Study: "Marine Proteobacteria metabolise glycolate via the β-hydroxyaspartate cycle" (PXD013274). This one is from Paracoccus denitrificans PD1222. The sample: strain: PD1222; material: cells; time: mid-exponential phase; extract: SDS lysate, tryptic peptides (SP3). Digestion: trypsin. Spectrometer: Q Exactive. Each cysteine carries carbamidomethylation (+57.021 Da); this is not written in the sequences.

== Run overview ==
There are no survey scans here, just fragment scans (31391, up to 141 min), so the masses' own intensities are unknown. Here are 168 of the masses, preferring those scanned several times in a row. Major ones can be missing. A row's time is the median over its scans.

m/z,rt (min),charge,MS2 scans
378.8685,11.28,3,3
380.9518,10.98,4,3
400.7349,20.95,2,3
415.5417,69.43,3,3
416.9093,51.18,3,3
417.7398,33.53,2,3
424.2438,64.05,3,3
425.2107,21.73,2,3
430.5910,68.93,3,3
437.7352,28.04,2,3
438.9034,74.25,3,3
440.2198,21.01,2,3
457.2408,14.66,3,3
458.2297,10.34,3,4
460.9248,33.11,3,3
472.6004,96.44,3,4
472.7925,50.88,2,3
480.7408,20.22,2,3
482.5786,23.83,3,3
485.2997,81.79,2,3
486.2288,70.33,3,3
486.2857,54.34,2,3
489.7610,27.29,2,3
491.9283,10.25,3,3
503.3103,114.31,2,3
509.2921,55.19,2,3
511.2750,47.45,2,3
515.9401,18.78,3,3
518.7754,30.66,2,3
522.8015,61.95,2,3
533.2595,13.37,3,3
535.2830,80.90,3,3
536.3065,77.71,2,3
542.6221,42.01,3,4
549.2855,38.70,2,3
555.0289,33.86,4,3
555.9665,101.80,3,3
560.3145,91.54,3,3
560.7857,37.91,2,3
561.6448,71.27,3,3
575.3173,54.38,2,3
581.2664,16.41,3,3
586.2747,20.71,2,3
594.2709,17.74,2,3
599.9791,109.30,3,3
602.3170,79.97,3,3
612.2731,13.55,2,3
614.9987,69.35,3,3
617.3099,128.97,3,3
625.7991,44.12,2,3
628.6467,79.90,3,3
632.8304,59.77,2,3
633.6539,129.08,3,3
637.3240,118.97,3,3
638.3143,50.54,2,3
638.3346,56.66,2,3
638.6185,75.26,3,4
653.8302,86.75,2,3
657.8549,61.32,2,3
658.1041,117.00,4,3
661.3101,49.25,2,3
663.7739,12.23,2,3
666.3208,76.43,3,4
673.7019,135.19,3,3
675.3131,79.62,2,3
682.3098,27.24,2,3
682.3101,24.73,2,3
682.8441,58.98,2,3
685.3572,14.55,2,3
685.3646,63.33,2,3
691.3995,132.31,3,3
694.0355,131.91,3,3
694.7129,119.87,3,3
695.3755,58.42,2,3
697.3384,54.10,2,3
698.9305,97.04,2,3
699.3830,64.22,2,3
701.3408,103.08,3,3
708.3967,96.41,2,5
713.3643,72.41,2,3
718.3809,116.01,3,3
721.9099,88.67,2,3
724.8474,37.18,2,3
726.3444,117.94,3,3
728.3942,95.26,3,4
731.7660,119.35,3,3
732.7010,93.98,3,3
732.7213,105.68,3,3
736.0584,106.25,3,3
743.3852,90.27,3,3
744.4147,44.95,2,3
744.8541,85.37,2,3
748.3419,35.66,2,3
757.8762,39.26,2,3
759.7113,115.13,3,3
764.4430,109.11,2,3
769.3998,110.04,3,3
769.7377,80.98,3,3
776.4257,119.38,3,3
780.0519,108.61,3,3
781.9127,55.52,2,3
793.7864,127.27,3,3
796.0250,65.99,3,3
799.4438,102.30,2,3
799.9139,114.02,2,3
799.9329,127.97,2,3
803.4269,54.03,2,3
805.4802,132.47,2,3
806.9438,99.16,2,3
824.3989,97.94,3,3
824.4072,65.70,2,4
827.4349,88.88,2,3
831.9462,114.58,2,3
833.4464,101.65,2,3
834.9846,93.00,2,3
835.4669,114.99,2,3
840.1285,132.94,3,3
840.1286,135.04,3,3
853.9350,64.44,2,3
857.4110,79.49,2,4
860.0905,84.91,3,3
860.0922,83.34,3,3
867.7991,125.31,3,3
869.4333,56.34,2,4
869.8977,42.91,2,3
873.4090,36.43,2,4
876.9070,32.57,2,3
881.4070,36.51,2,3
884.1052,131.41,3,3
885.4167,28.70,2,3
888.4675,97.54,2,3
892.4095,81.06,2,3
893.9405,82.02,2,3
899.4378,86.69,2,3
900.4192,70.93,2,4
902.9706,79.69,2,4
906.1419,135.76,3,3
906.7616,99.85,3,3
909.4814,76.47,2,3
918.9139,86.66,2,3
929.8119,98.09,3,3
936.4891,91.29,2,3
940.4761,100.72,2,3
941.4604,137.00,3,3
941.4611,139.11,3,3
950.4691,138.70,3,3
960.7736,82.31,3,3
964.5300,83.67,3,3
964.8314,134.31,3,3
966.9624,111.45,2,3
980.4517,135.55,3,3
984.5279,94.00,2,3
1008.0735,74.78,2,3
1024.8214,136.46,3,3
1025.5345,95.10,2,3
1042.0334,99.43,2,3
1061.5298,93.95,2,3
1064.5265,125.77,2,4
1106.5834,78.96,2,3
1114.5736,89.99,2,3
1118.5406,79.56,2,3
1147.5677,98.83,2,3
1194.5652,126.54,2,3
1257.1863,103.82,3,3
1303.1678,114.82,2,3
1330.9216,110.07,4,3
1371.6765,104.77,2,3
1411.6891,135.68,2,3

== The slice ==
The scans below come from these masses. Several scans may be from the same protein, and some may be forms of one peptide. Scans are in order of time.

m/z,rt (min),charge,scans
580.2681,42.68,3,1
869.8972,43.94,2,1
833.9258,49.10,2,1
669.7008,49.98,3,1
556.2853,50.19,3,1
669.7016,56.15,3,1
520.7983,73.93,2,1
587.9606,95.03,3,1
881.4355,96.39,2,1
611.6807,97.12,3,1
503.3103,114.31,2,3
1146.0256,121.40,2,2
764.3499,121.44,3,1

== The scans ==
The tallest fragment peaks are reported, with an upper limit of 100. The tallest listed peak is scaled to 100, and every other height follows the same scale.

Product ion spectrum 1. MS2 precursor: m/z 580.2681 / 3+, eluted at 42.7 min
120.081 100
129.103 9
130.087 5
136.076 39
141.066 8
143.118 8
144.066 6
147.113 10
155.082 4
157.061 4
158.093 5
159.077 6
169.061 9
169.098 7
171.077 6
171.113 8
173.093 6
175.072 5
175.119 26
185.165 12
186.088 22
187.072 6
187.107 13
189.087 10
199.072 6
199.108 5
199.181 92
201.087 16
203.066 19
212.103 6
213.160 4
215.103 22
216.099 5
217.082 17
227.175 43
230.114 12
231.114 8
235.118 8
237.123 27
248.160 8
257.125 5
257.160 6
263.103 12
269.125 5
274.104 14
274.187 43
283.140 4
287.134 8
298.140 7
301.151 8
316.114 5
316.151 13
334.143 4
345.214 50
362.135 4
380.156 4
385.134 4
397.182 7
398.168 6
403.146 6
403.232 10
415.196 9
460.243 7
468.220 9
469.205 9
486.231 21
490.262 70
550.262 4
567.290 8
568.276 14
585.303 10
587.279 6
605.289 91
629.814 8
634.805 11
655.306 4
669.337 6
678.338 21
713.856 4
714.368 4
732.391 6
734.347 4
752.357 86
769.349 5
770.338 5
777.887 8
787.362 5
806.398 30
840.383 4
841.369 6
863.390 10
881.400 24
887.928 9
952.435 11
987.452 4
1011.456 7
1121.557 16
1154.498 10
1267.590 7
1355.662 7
Ranked matches:
1. ANTQAVSDAEFDSEVR (99%)
Protein: Thioredoxin (Pden_2793, A1B5T3)
Peak labels: imm(F) (120.081) | y5 (605.289) | y6 (752.357) | y4 (490.262) | y2 (274.187) | y4-NH3 2+ (237.123) | y1 (175.119) | y7 (881.400) | b2 (186.088) | b5 (486.231) | internal SD (203.066) | internal SE (217.082) | internal AE (201.087) | b6-NH3 (568.276) | internal SDA (274.104) | internal SEV (316.151) | internal VS (187.107) | internal TQ (230.114) | internal FD (263.103) | y8 (952.435) | y10 (1154.498) | b6 (585.303) | y7-H2O (863.390) | internal SE-CO (189.087) | y3 (403.232) | b2-NH3 (169.061) | b4 (415.196) | b5-NH3 (469.205) | b5-H2O (468.220) | b6-H2O (567.290) | internal TQA (301.151) | b3 (287.134) | internal AV (171.113) | internal AV-CO (143.118) | internal VS-H2O (169.098) | internal SEV-H2O (298.140) | b4-H2O (397.182) | y5-H2O (587.279) | internal SE-H2O (199.072) | internal DA-CO (159.077) | b9-NH3 (841.369) | internal SDAE (403.146) | b4-NH3 (398.168) | internal DA (187.072) | internal AE-CO (173.093) | internal TQ-H2O (212.103) | y2-NH3 (257.160) | b8 (787.362) | a2 (158.093) | internal NT (216.099) | b3-H2O (269.125) | internal DAE (316.114) | internal SD-CO (175.072) | b8-H2O (769.349) | b8-NH3 (770.338) | y6-H2O (734.347) | internal TQA-H2O (283.140) | b9-H2O (840.383) | b7-NH3 (655.306)
Probably mixed in: IIVDTYGGAAPHGGGAFSGKDPTK, 4+, precursor 579.80. Ions: y1 (147.113) | b2 (227.175) | y2 (248.160) | y3 (345.214) | y4 (460.243) | y7 (732.391) | y12 (1121.557)

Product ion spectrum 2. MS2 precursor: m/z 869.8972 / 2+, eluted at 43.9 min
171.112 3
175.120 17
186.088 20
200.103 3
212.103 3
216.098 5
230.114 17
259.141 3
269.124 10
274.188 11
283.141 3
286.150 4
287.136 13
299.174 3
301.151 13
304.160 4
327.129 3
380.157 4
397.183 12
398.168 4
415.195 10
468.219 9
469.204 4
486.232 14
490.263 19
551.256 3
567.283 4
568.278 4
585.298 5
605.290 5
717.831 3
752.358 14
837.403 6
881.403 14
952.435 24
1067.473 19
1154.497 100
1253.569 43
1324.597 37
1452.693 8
The same neutral mass as scan 1, at another charge. Shared peaks include scan 1's y1, y2, y4, y5, y6, y7, y8 and y10.
Ranked matches:
1. ANTQAVSDAEFDSEVR (99%)
Protein: Thioredoxin (Pden_2793, A1B5T3)
Peak labels: y10 (1154.497) | y11 (1253.569) | y12 (1324.597) | y8 (952.435) | b2 (186.088) | y9 (1067.473) | y4 (490.263) | y1 (175.120) | internal TQ (230.114) | y6 (752.358) | b5 (486.232) | y7 (881.403) | internal TQA (301.151) | b3 (287.136) | b4-H2O (397.183) | y2 (274.188) | b3-H2O (269.124) | b4 (415.195) | b5-H2O (468.219) | y5 (605.290) | b6 (585.298) | internal NT (216.098) | b6-NH3 (568.278) | b4-NH3 (398.168) | b5-NH3 (469.204) | internal QA (200.103) | y13-H2O 2+ (717.831) | internal QAV (299.174) | a3 (259.141) | internal TQ-H2O (212.103) | internal TQA-H2O (283.141) | internal AV (171.112)

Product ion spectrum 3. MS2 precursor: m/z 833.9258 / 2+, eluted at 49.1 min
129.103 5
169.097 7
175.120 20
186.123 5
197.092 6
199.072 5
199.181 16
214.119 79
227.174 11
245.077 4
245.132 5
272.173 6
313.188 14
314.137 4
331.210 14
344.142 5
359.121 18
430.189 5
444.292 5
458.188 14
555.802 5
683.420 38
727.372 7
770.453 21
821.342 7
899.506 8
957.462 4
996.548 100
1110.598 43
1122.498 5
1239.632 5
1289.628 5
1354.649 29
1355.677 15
Ranked matches:
1. VNVDENPESPAALGVR (99%)
Protein: Thioredoxin (Pden_2793, A1B5T3)
Peak labels: y10 (996.548) | b2 (214.119) | y11 (1110.598) | y7 (683.420) | y13 (1354.649) | y8 (770.453) | y1 (175.120) | internal DEN (359.121) | y3 (331.210) | b3 (313.188) | internal NVDE (458.188) | y9 (899.506) | y14 2+ (727.372) | internal PA (169.097) | b2-NH3 (197.092) | y11 2+ (555.802) | y4 (444.292) | y12 (1239.632) | a2 (186.123) | internal DE (245.077) | internal PES (314.137)

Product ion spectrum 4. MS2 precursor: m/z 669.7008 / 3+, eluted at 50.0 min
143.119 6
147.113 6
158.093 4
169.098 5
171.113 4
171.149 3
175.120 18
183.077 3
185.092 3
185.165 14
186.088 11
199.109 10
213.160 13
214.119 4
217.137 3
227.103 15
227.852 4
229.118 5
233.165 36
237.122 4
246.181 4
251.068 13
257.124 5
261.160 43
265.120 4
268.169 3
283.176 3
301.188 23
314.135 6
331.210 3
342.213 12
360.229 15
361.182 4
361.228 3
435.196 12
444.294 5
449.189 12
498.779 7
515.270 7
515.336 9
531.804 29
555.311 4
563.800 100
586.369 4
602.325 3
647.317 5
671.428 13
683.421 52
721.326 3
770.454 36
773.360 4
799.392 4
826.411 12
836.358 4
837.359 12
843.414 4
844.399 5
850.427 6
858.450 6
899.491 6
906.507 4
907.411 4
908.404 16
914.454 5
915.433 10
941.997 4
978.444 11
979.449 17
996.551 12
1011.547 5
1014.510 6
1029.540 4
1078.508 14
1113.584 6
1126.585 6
Relative to scan 3, the neutral mass is about 340.24 Da heavier. The peaks in common include scan 3's y1, y3, y4, y7, y8, y9 and y10.
Ranked matches:
1. IVKVNVDENPESPAALGVR (99%)
Protein: Thioredoxin (Pden_2793, A1B5T3)
Peak labels: y7 (683.421) | y8 (770.454) | y1 (175.120) | a2 (185.165) | b2 (213.160) | y10 (996.551) | y7 2+ (342.213) | y5 (515.336) | y10 2+ (498.779) | y9 (899.491) | internal PES (314.135) | b17-H2O 2+ (858.450) | b9 (1011.547) | y4 (444.294) | y6 (586.369) | y1-NH3 (158.093) | y3 (331.210)

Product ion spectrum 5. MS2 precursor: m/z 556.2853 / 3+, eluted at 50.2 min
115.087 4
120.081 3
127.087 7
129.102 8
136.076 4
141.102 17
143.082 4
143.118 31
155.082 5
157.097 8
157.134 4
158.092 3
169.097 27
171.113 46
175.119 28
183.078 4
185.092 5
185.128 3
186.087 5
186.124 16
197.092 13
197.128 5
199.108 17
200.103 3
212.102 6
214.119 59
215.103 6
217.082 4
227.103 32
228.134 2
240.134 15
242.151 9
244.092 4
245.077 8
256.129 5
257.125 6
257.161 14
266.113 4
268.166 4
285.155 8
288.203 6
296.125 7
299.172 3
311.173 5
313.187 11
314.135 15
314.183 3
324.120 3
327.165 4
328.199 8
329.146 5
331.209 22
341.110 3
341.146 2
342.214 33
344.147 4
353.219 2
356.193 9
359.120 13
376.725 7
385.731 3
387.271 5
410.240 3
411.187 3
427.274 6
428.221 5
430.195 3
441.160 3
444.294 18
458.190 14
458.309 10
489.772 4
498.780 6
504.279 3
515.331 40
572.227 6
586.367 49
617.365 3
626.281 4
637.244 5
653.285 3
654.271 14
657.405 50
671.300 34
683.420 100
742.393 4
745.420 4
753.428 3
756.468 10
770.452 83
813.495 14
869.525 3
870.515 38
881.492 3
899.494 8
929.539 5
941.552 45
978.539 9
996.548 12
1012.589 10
Same neutral mass as scan 3, in a different charge state. The peaks in common include that scan's b3, y1, y3, y4, y7, y8, y9 and y10.
Ranked matches:
1. VNVDENPESPAALGVR (99%)
Protein: Thioredoxin (Pden_2793, A1B5T3)
Peak labels: y7 (683.420) | y8 (770.452) | b2 (214.119) | y6 (586.367) | y5 (515.331) | b6 (671.300) | y7 2+ (342.214) | internal PE (227.103) | y1 (175.119) | internal PA (169.097) | y3 (331.209) | y4 (444.294) | internal PE-CO (199.108) | internal PA-CO (141.102) | a2 (186.124) | internal PAA (240.134) | internal PES (314.135) | internal NVDE (458.190) | b6-NH3 (654.271) | y2-NH3 (257.161) | internal DEN (359.120) | b2-NH3 (197.092) | y10 (996.548) | b3 (313.187) | y10-H2O (978.539) | internal GV-CO (129.102) | internal GV (157.097) | internal DE (245.077) | y9 (899.494) | internal PES-H2O (296.125) | y8-H2O 2+ (376.725) | internal VD (215.103) | internal NP (212.102) | y10 2+ (498.780) | internal SP (185.092) | internal SPA (256.129) | internal NVD (329.146) | internal EN (244.092) | internal ES (217.082) | y10-H2O 2+ (489.772) | internal AA (143.082) | internal AL-CO (157.134) | internal VDE (344.147) | internal AA-CO (115.087) | internal SPAA (327.165) | b4-NH3 (411.187) | y1-NH3 (158.092) | y8 2+ (385.731) | internal AL (185.128) | b6-H2O (653.285) | internal PAALG (410.240) | y9-H2O (881.492) | y8-NH3 (753.428) | y3-NH3 (314.183) | internal DEN-H2O (341.110) | internal ENP (341.146) | internal PAAL (353.219)
Probably mixed in: VAAGGVAQAVLR, 2+, precursor 556.33. Ions: b2 (171.113) | b3 (242.151) | y2 (288.203) | b4 (299.172) | b5 (356.193) | y3 (387.271) | y4 (458.309) | y6 (657.405) | y7 (756.468) | y8 (813.495) | y9 (870.515) | y10 (941.552) | y11 (1012.589)

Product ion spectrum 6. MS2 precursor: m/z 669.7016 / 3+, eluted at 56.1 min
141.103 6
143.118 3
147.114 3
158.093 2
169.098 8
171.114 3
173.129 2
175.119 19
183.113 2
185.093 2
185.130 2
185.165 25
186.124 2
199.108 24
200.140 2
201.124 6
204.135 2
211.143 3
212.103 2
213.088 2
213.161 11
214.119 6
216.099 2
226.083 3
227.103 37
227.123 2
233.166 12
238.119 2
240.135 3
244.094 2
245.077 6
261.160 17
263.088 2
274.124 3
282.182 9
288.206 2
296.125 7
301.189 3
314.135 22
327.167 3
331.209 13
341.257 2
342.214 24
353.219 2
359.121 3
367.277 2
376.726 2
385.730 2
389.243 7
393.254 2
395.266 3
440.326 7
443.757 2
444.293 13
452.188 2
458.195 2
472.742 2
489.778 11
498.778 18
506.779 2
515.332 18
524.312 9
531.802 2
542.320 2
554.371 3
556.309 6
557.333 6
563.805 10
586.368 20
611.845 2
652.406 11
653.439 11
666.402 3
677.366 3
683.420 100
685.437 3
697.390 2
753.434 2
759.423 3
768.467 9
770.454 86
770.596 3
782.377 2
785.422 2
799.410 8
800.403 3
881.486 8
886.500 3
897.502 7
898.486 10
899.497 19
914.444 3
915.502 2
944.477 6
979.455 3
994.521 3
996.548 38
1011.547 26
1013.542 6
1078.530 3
Same precursor as scan 4, but 6 min later. The peaks in common include that scan's y5, y6, y7, y7 2+, y8, y9, y10 and y10 2+.
Ranked matches:
1. IVKVNVDENPESPAALGVR (99%)
Protein: Thioredoxin (Pden_2793, A1B5T3)
Peak labels: y7 (683.420) | y8 (770.454) | y10 (996.548) | internal PE (227.103) | b9 (1011.547) | a2 (185.165) | internal PE-CO (199.108) | y7 2+ (342.214) | internal PES (314.135) | y6 (586.368) | y1 (175.119) | y9 (899.497) | y5 (515.332) | y10 2+ (498.778) | y3 (331.209) | y4 (444.293) | b6 (653.439) | b2 (213.161) | y10-H2O 2+ (489.778) | b7 (768.467) | y9-H2O (881.486) | internal PA (169.098) | b4 (440.326) | b8 (897.502) | internal PES-H2O (296.125) | internal PA-CO (141.103) | internal VN (214.119) | internal DE (245.077) | b5 (554.371) | internal DEN (359.121) | b9-NH3 (994.521) | internal PAA (240.135) | internal LG (171.114) | internal EN-H2O (226.083) | internal SPAA (327.167) | internal LG-CO (143.118) | y7-NH3 (666.402) | internal EN (244.094) | internal EN-CO (216.099) | internal PAAL (353.219) | internal VN-CO (186.124) | y8-NH3 (753.434) | internal SP (185.093) | internal AL (185.130) | y8 2+ (385.730) | y8-H2O 2+ (376.726) | y1-NH3 (158.093) | internal NP (212.103) | b3 (341.257)

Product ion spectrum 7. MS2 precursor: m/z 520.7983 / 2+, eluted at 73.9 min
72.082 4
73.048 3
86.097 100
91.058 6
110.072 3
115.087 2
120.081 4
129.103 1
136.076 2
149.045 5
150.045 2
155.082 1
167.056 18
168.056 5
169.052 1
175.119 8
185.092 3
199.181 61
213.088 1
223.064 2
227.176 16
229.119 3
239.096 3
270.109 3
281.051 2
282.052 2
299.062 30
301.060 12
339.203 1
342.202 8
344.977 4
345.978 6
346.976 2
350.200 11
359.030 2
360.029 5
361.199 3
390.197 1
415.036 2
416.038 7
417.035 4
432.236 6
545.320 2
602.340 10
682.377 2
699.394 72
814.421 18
Ranked matches:
1. LIDPGLAWR (90%)
Peak labels: imm(L/I) (86.097) | y6 (699.394) | a2 (199.181) | y7 (814.421) | b2 (227.176) | y6 2+ (350.200) | y5 (602.340) | b3 (342.202) | y1 (175.119) | y3 (432.236) | internal DP-CO (185.092) | internal ID (229.119) | y2 (361.199) | internal DPG (270.109) | y4 (545.320) | internal PG (155.082) | internal DP (213.088) | internal PGLA (339.203)

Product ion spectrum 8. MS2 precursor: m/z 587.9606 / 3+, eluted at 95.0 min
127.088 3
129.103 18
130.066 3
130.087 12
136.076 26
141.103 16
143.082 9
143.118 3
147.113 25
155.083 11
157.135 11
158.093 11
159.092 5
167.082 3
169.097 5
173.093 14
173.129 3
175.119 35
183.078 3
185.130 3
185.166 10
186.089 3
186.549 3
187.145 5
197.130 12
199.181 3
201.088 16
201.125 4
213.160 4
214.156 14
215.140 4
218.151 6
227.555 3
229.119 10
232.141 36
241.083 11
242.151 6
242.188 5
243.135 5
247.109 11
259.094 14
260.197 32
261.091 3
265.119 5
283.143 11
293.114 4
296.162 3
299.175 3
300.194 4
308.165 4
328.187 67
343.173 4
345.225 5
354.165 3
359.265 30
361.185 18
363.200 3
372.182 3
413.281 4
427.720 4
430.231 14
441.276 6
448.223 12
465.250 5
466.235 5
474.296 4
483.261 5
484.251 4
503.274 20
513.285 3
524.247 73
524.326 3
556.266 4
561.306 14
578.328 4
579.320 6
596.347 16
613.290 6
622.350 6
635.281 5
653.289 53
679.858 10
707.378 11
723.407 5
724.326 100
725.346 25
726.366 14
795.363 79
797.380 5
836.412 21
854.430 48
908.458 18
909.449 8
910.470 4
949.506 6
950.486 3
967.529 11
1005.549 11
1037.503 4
Ranked matches:
1. QIGPSLEELAAEYEGR (99%)
Protein: Thioredoxin (Pden_2793, A1B5T3)
Peak labels: y6 (724.326) | y7 (795.363) | y4 (524.247) | y5 (653.289) | b8 (854.430) | y2 (232.141) | y1 (175.119) | imm(Y) (136.076) | b8-H2O (836.412) | y8 (908.458) | y3 (361.185) | internal AE (201.088) | b6 (596.347) | a2 (214.156) | internal AE-CO (173.093) | internal EE (259.094) | internal GP (155.083) | b7-H2O (707.378) | b9 (967.529) | y1-NH3 (158.093) | internal LA-CO (157.135) | internal EE-H2O (241.083) | internal AA (143.082) | b6-NH3 (579.320) | b9-H2O (949.506) | b2 (242.151) | y5-H2O (635.281) | b5 (483.261) | internal LE (243.135) | b5-H2O (465.250) | b5-NH3 (466.235) | internal EY-CO (265.119) | internal LE-CO (215.140) | internal PSLEE (556.266) | internal SL (201.125) | y9 (1037.503) | internal EY (293.114) | y3-H2O (343.173) | b6-H2O (578.328) | b9-NH3 (950.486) | internal AE-H2O (183.078) | b3 (299.175) | internal SL-CO (173.129) | internal LA (185.130) | internal GP-CO (127.088)

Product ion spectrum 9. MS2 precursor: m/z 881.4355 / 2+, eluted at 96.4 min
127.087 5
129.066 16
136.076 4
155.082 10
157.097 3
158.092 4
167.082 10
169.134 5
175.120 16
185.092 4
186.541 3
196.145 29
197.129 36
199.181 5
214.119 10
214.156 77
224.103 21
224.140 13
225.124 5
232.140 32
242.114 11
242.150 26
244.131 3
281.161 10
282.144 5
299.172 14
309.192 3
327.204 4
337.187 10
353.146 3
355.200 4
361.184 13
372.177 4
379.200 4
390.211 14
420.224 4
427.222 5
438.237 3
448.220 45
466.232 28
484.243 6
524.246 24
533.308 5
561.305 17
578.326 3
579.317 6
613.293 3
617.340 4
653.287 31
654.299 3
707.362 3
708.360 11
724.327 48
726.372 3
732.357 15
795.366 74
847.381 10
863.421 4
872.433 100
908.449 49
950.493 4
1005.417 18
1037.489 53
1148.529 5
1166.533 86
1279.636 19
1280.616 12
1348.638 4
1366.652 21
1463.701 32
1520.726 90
Same neutral mass as scan 8, in a different charge state. Recurring here: scan 8's y2, y3, y4, y5, y6, y7, y8 and y9.
Ranked matches:
1. QIGPSLEELAAEYEGR (99%)
Protein: Thioredoxin (Pden_2793, A1B5T3)
Peak labels: prec-H2O 2+ (872.433) | y14 (1520.726) | y10 (1166.533) | a2 (214.156) | y7 (795.366) | y9 (1037.489) | y8 (908.449) | y6 (724.327) | y2 (232.140) | y13 (1463.701) | y5 (653.287) | b5-NH3 (466.232) | b2 (242.150) | y4 (524.246) | y12 (1366.652) | internal GPS-H2O (224.103) | y1 (175.120) | y13 2+ (732.357) | b3 (299.172) | b2-H2O (224.140) | y3 (361.184) | b7-NH3 (708.360) | internal GPS (242.114) | internal PS-H2O (167.082) | b3-H2O (281.161) | internal GP (155.082) | b6-NH3 (579.317) | b2-NH3 (225.124) | internal PSLE (427.222) | y10-H2O (1148.529) | b3-NH3 (282.144) | internal GP-CO (127.087) | y12-H2O (1348.638) | b9-NH3 (950.493) | internal LEE (372.177) | internal IGPS (355.200) | b4-NH3 (379.200) | y1-NH3 (158.092) | internal PS (185.092) | imm(Y) (136.076) | b6-H2O (578.326) | internal PS-CO (157.097)

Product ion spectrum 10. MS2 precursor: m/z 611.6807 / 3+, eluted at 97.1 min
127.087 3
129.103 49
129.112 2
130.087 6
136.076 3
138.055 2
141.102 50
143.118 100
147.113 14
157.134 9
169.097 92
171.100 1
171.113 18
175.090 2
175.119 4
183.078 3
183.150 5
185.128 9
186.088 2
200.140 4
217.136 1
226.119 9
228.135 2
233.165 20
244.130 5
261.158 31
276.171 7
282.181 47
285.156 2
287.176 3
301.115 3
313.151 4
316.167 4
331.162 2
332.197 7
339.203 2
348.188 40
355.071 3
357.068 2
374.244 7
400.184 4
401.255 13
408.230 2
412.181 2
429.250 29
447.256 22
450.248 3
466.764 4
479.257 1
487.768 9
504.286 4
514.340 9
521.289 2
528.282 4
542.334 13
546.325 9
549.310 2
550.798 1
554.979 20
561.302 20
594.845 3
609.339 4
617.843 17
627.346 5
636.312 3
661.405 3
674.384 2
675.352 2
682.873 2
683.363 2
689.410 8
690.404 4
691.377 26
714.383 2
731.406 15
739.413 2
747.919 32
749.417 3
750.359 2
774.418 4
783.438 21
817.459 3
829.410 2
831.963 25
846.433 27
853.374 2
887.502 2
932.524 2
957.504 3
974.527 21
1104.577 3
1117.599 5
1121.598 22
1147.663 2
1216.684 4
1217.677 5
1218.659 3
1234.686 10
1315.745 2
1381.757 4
Ranked matches:
1. GIPALFLFKDGQVVSNK (99%)
Protein: Thioredoxin (Pden_2793, A1B5T3)
Peak labels: a2 (143.118) | internal PA (169.097) | internal PA-CO (141.102) | y1-H2O (129.103) | internal IPA (282.181) | y3 (348.188) | y13 2+ (747.919) | y2 (261.158) | y4-H2O (429.250) | y8 (846.433) | y12 2+ (691.377) | y15 2+ (831.963) | y10 (1121.598) | y4 (447.256) | y14 2+ (783.438) | y9 (974.527) | y15 3+ (554.979) | y10 2+ (561.302) | b2 (171.113) | y11 2+ (617.843) | y7 (731.406) | y1 (147.113) | internal PALFL (542.334) | y11 (1234.686) | y5 (546.325) | y9 2+ (487.768) | internal AL (185.128) | internal AL-CO (157.134) | internal FK (276.171) | internal ALF (332.197) | internal LFL (374.244) | y1-NH3 (130.087) | y2-NH3 (244.130) | internal QV-CO (200.140) | y12 (1381.757) | internal LFKD (504.286) | internal DGQV (400.184) | y10-NH3 (1104.577) | y9-NH3 (957.504) | internal DGQ (301.115) | y8-NH3 (829.410) | internal GQV (285.156) | internal GQ (186.088) | y3-NH3 (331.162) | b4 (339.203) | internal QV (228.135) | y7-NH3 (714.383) | internal FLF (408.230) | y6 (674.384) | y13-NH3 2+ (739.413) | y9-NH3 2+ (479.257)

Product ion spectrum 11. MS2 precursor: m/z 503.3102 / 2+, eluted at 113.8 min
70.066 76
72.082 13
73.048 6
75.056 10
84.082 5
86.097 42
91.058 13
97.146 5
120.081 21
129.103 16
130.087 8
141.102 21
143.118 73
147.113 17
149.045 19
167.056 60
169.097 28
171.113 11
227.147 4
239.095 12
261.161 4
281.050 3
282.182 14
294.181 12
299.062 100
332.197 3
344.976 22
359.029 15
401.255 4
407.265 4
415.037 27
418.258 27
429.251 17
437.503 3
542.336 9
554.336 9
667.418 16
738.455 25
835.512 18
Relative to scan 10, this peptide measures about 827.41 Da lighter. Shared peaks include that scan's b2 and y1. Shifted by that mass, divided by the ion's charge: scan 10's y10 to 294.181 (y2 here), y11 to 407.265 (y3 here), y12 to 554.336 (y4 here), y15 2+ to 418.258 (y7 2+ here).
Ranked matches:
1. GIPALFLFK (99%)
Protein: Thioredoxin (Pden_2793, A1B5T3)
Peak labels: imm(P) (70.066) | a2 (143.118) | imm(L/I) (86.097) | internal PA (169.097) | y7 2+ (418.258) | y6 (738.455) | imm(F) (120.081) | internal PA-CO (141.102) | y7 (835.512) | y1 (147.113) | internal PALF (429.251) | y1-H2O (129.103) | y5 (667.418) | internal IPA (282.182) | y2 (294.181) | b2 (171.113) | y4 (554.336) | internal PALFL (542.336) | y1-NH3 (130.087) | imm(K-NH3) (84.082) | internal LF (261.161) | y3 (407.265) | internal ALF (332.197)

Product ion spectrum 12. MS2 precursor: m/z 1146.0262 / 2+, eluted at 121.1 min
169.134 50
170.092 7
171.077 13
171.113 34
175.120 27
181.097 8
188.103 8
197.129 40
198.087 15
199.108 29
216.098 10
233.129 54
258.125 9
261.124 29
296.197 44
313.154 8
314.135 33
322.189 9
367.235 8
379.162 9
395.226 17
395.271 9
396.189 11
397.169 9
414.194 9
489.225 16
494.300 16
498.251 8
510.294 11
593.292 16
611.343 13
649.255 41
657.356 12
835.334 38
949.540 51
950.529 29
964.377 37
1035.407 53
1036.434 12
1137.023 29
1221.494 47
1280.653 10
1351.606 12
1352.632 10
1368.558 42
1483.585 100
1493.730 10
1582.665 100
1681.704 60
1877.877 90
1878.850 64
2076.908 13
Ranked matches:
1. QSPTPVVVDFWAEWCGPCR (99%)
Protein: Thioredoxin (Pden_2793, A1B5T3)
Peak labels: y11 (1483.585) | y12 (1582.665) | y15 (1877.877) | y13 (1681.704) | y8 (1035.407) | internal PV-CO (169.134) | y9 (1221.494) | internal PVV (296.197) | y10 (1368.558) | y5 (649.255) | internal PV (197.129) | y6 (835.334) | y7 (964.377) | internal PT-CO (171.113) | internal PT (199.108) | prec-H2O 2+ (1137.023) | y1 (175.120) | internal PTPV (395.226) | y4 (489.225) | internal PTPVV (494.300) | b6-NH3 (593.292) | b2-H2O (198.087) | internal PVVVD (510.294) | b4-H2O (396.189) | b2 (216.098) | b4 (414.194) | internal WA (258.125) | b4-NH3 (397.169) | a2 (188.103) | b3 (313.154) | internal PT-H2O (181.097)

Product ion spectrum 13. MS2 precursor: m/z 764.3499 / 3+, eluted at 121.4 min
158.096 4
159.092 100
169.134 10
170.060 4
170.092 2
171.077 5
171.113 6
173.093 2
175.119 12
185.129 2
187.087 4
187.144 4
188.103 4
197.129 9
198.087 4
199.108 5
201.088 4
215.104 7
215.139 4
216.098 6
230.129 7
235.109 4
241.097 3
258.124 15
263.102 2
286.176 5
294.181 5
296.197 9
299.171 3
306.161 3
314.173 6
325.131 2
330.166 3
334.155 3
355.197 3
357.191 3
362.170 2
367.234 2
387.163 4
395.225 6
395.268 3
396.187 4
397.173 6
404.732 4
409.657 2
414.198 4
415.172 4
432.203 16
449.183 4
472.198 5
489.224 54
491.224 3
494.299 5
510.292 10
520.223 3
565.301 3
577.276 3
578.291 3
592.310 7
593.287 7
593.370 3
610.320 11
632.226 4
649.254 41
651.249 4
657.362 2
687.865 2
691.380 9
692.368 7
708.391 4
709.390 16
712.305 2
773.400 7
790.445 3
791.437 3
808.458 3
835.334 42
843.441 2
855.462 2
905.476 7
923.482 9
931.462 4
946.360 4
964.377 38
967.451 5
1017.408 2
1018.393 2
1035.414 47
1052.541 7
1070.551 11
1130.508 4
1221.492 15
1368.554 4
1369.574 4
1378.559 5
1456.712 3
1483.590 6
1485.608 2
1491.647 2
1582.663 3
The same neutral mass as scan 12, at another charge and at about the same time. Shared peaks include that scan's y5, y6, y7, y8, y9, y10, y11 and y12.
Ranked matches:
1. QSPTPVVVDFWAEWCGPCR (99%)
Protein: Thioredoxin (Pden_2793, A1B5T3)
Peak labels: imm(W) (159.092) | y4 (489.224) | y8 (1035.414) | y6 (835.334) | y5 (649.254) | y7 (964.377) | b7 (709.390) | y3 (432.203) | y9 (1221.492) | internal WA (258.124) | y1 (175.119) | b6 (610.320) | b10 (1070.551) | internal PVVVD (510.292) | internal PV-CO (169.134) | b7-H2O (691.380) | internal PV (197.129) | b9 (923.482) | internal PVV (296.197) | b6-H2O (592.310) | internal WA-CO (230.129) | b9-H2O (905.476) | b7-NH3 (692.368) | b10-H2O (1052.541) | internal VD (215.104) | b2 (216.098) | internal VVD (314.173) | internal PT-CO (171.113) | y11 (1483.590) | b4-NH3 (397.173) | internal PTPVV (494.299) | internal PT (199.108) | y4-NH3 (472.198) | b4-H2O (396.187) | b4 (414.198) | y5-NH3 (632.226) | a2 (188.103) | y7-H2O (946.360) | y3-NH3 (415.172) | internal DF-CO (235.109) | internal DFW (449.183) | b2-H2O (198.087) | internal AE (201.088) | y10 (1368.554) | b8 (808.458) | b8-H2O (790.445) | internal FW (334.155) | internal FW-CO (306.161) | internal PTPVVV (593.370) | internal DFWA (520.223) | y12 (1582.663) | b8-NH3 (791.437) | internal PVVV (395.268) | b13 (1456.712) | y6-NH3 2+ (409.657) | internal VDF (362.170) | y8-H2O (1017.408) | internal PVVVDF (657.362) | internal AE-CO (173.093) | y5 2+ (325.131) | y8-NH3 (1018.393) | internal DF (263.102)

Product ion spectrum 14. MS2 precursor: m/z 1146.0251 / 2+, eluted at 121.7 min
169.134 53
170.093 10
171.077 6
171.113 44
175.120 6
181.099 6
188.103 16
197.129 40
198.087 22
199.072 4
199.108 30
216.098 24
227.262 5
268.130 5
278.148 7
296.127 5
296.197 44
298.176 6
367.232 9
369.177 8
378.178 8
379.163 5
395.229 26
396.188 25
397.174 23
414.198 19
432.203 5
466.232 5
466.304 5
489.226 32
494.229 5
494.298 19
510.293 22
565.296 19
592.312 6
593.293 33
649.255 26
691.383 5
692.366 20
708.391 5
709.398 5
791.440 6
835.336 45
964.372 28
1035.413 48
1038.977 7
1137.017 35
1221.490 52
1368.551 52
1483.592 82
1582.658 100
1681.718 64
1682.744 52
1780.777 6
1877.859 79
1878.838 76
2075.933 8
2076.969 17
The same precursor as scan 12. Recurring here: scan 12's y7, y8, y9, y10, y11, y12, y13 and y15.
Ranked matches:
1. QSPTPVVVDFWAEWCGPCR (99%)
Protein: Thioredoxin (Pden_2793, A1B5T3)
Peak labels: y12 (1582.658) | y11 (1483.592) | y15 (1877.859) | y13 (1681.718) | internal PV-CO (169.134) | y10 (1368.551) | y9 (1221.490) | y8 (1035.413) | y6 (835.336) | internal PVV (296.197) | internal PT-CO (171.113) | internal PV (197.129) | prec-H2O 2+ (1137.017) | b6-NH3 (593.293) | y4 (489.226) | internal PT (199.108) | y7 (964.372) | internal PTPV (395.229) | y5 (649.255) | b4-H2O (396.188) | b2 (216.098) | b4-NH3 (397.174) | internal PVVVD (510.293) | b2-H2O (198.087) | b7-NH3 (692.366) | internal PTPVV (494.298) | b4 (414.198) | a2 (188.103) | y17 (2075.933) | y1 (175.120) | b6-H2O (592.312) | y14 (1780.777) | b8-NH3 (791.440) | internal PT-H2O (181.099) | internal TPV (298.176) | b7-H2O (691.383) | b7 (709.398) | b5-NH3 (494.229) | b3-NH3 (296.127) | y3 (432.203) | b2-NH3 (199.072)

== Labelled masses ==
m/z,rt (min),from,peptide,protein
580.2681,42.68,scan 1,ANTQAVSDAEFDSEVR,Thioredoxin (A1B5T3)
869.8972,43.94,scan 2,ANTQAVSDAEFDSEVR,Thioredoxin (A1B5T3)
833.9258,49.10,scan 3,VNVDENPESPAALGVR,Thioredoxin (A1B5T3)
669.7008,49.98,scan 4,IVKVNVDENPESPAALGVR,Thioredoxin (A1B5T3)
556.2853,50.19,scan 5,VNVDENPESPAALGVR,Thioredoxin (A1B5T3)
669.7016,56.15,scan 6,IVKVNVDENPESPAALGVR,Thioredoxin (A1B5T3)
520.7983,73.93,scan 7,LIDPGLAWR,-
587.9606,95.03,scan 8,QIGPSLEELAAEYEGR,Thioredoxin (A1B5T3)
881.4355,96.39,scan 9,QIGPSLEELAAEYEGR,Thioredoxin (A1B5T3)
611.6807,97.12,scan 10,GIPALFLFKDGQVVSNK,Thioredoxin (A1B5T3)
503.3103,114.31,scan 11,GIPALFLFK,Thioredoxin (A1B5T3)
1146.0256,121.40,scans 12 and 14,QSPTPVVVDFWAEWCGPCR,Thioredoxin (A1B5T3)
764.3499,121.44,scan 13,QSPTPVVVDFWAEWCGPCR,Thioredoxin (A1B5T3)

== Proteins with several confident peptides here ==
- Scans 1, 2, 3, 4, 5, 6, 8, 9, 10, 11, 12, 13 and 14: 7 peptides of Thioredoxin (Pden_2793, A1B5T3). These scans cover residues 2-52 and 55-90 of its 107 residues.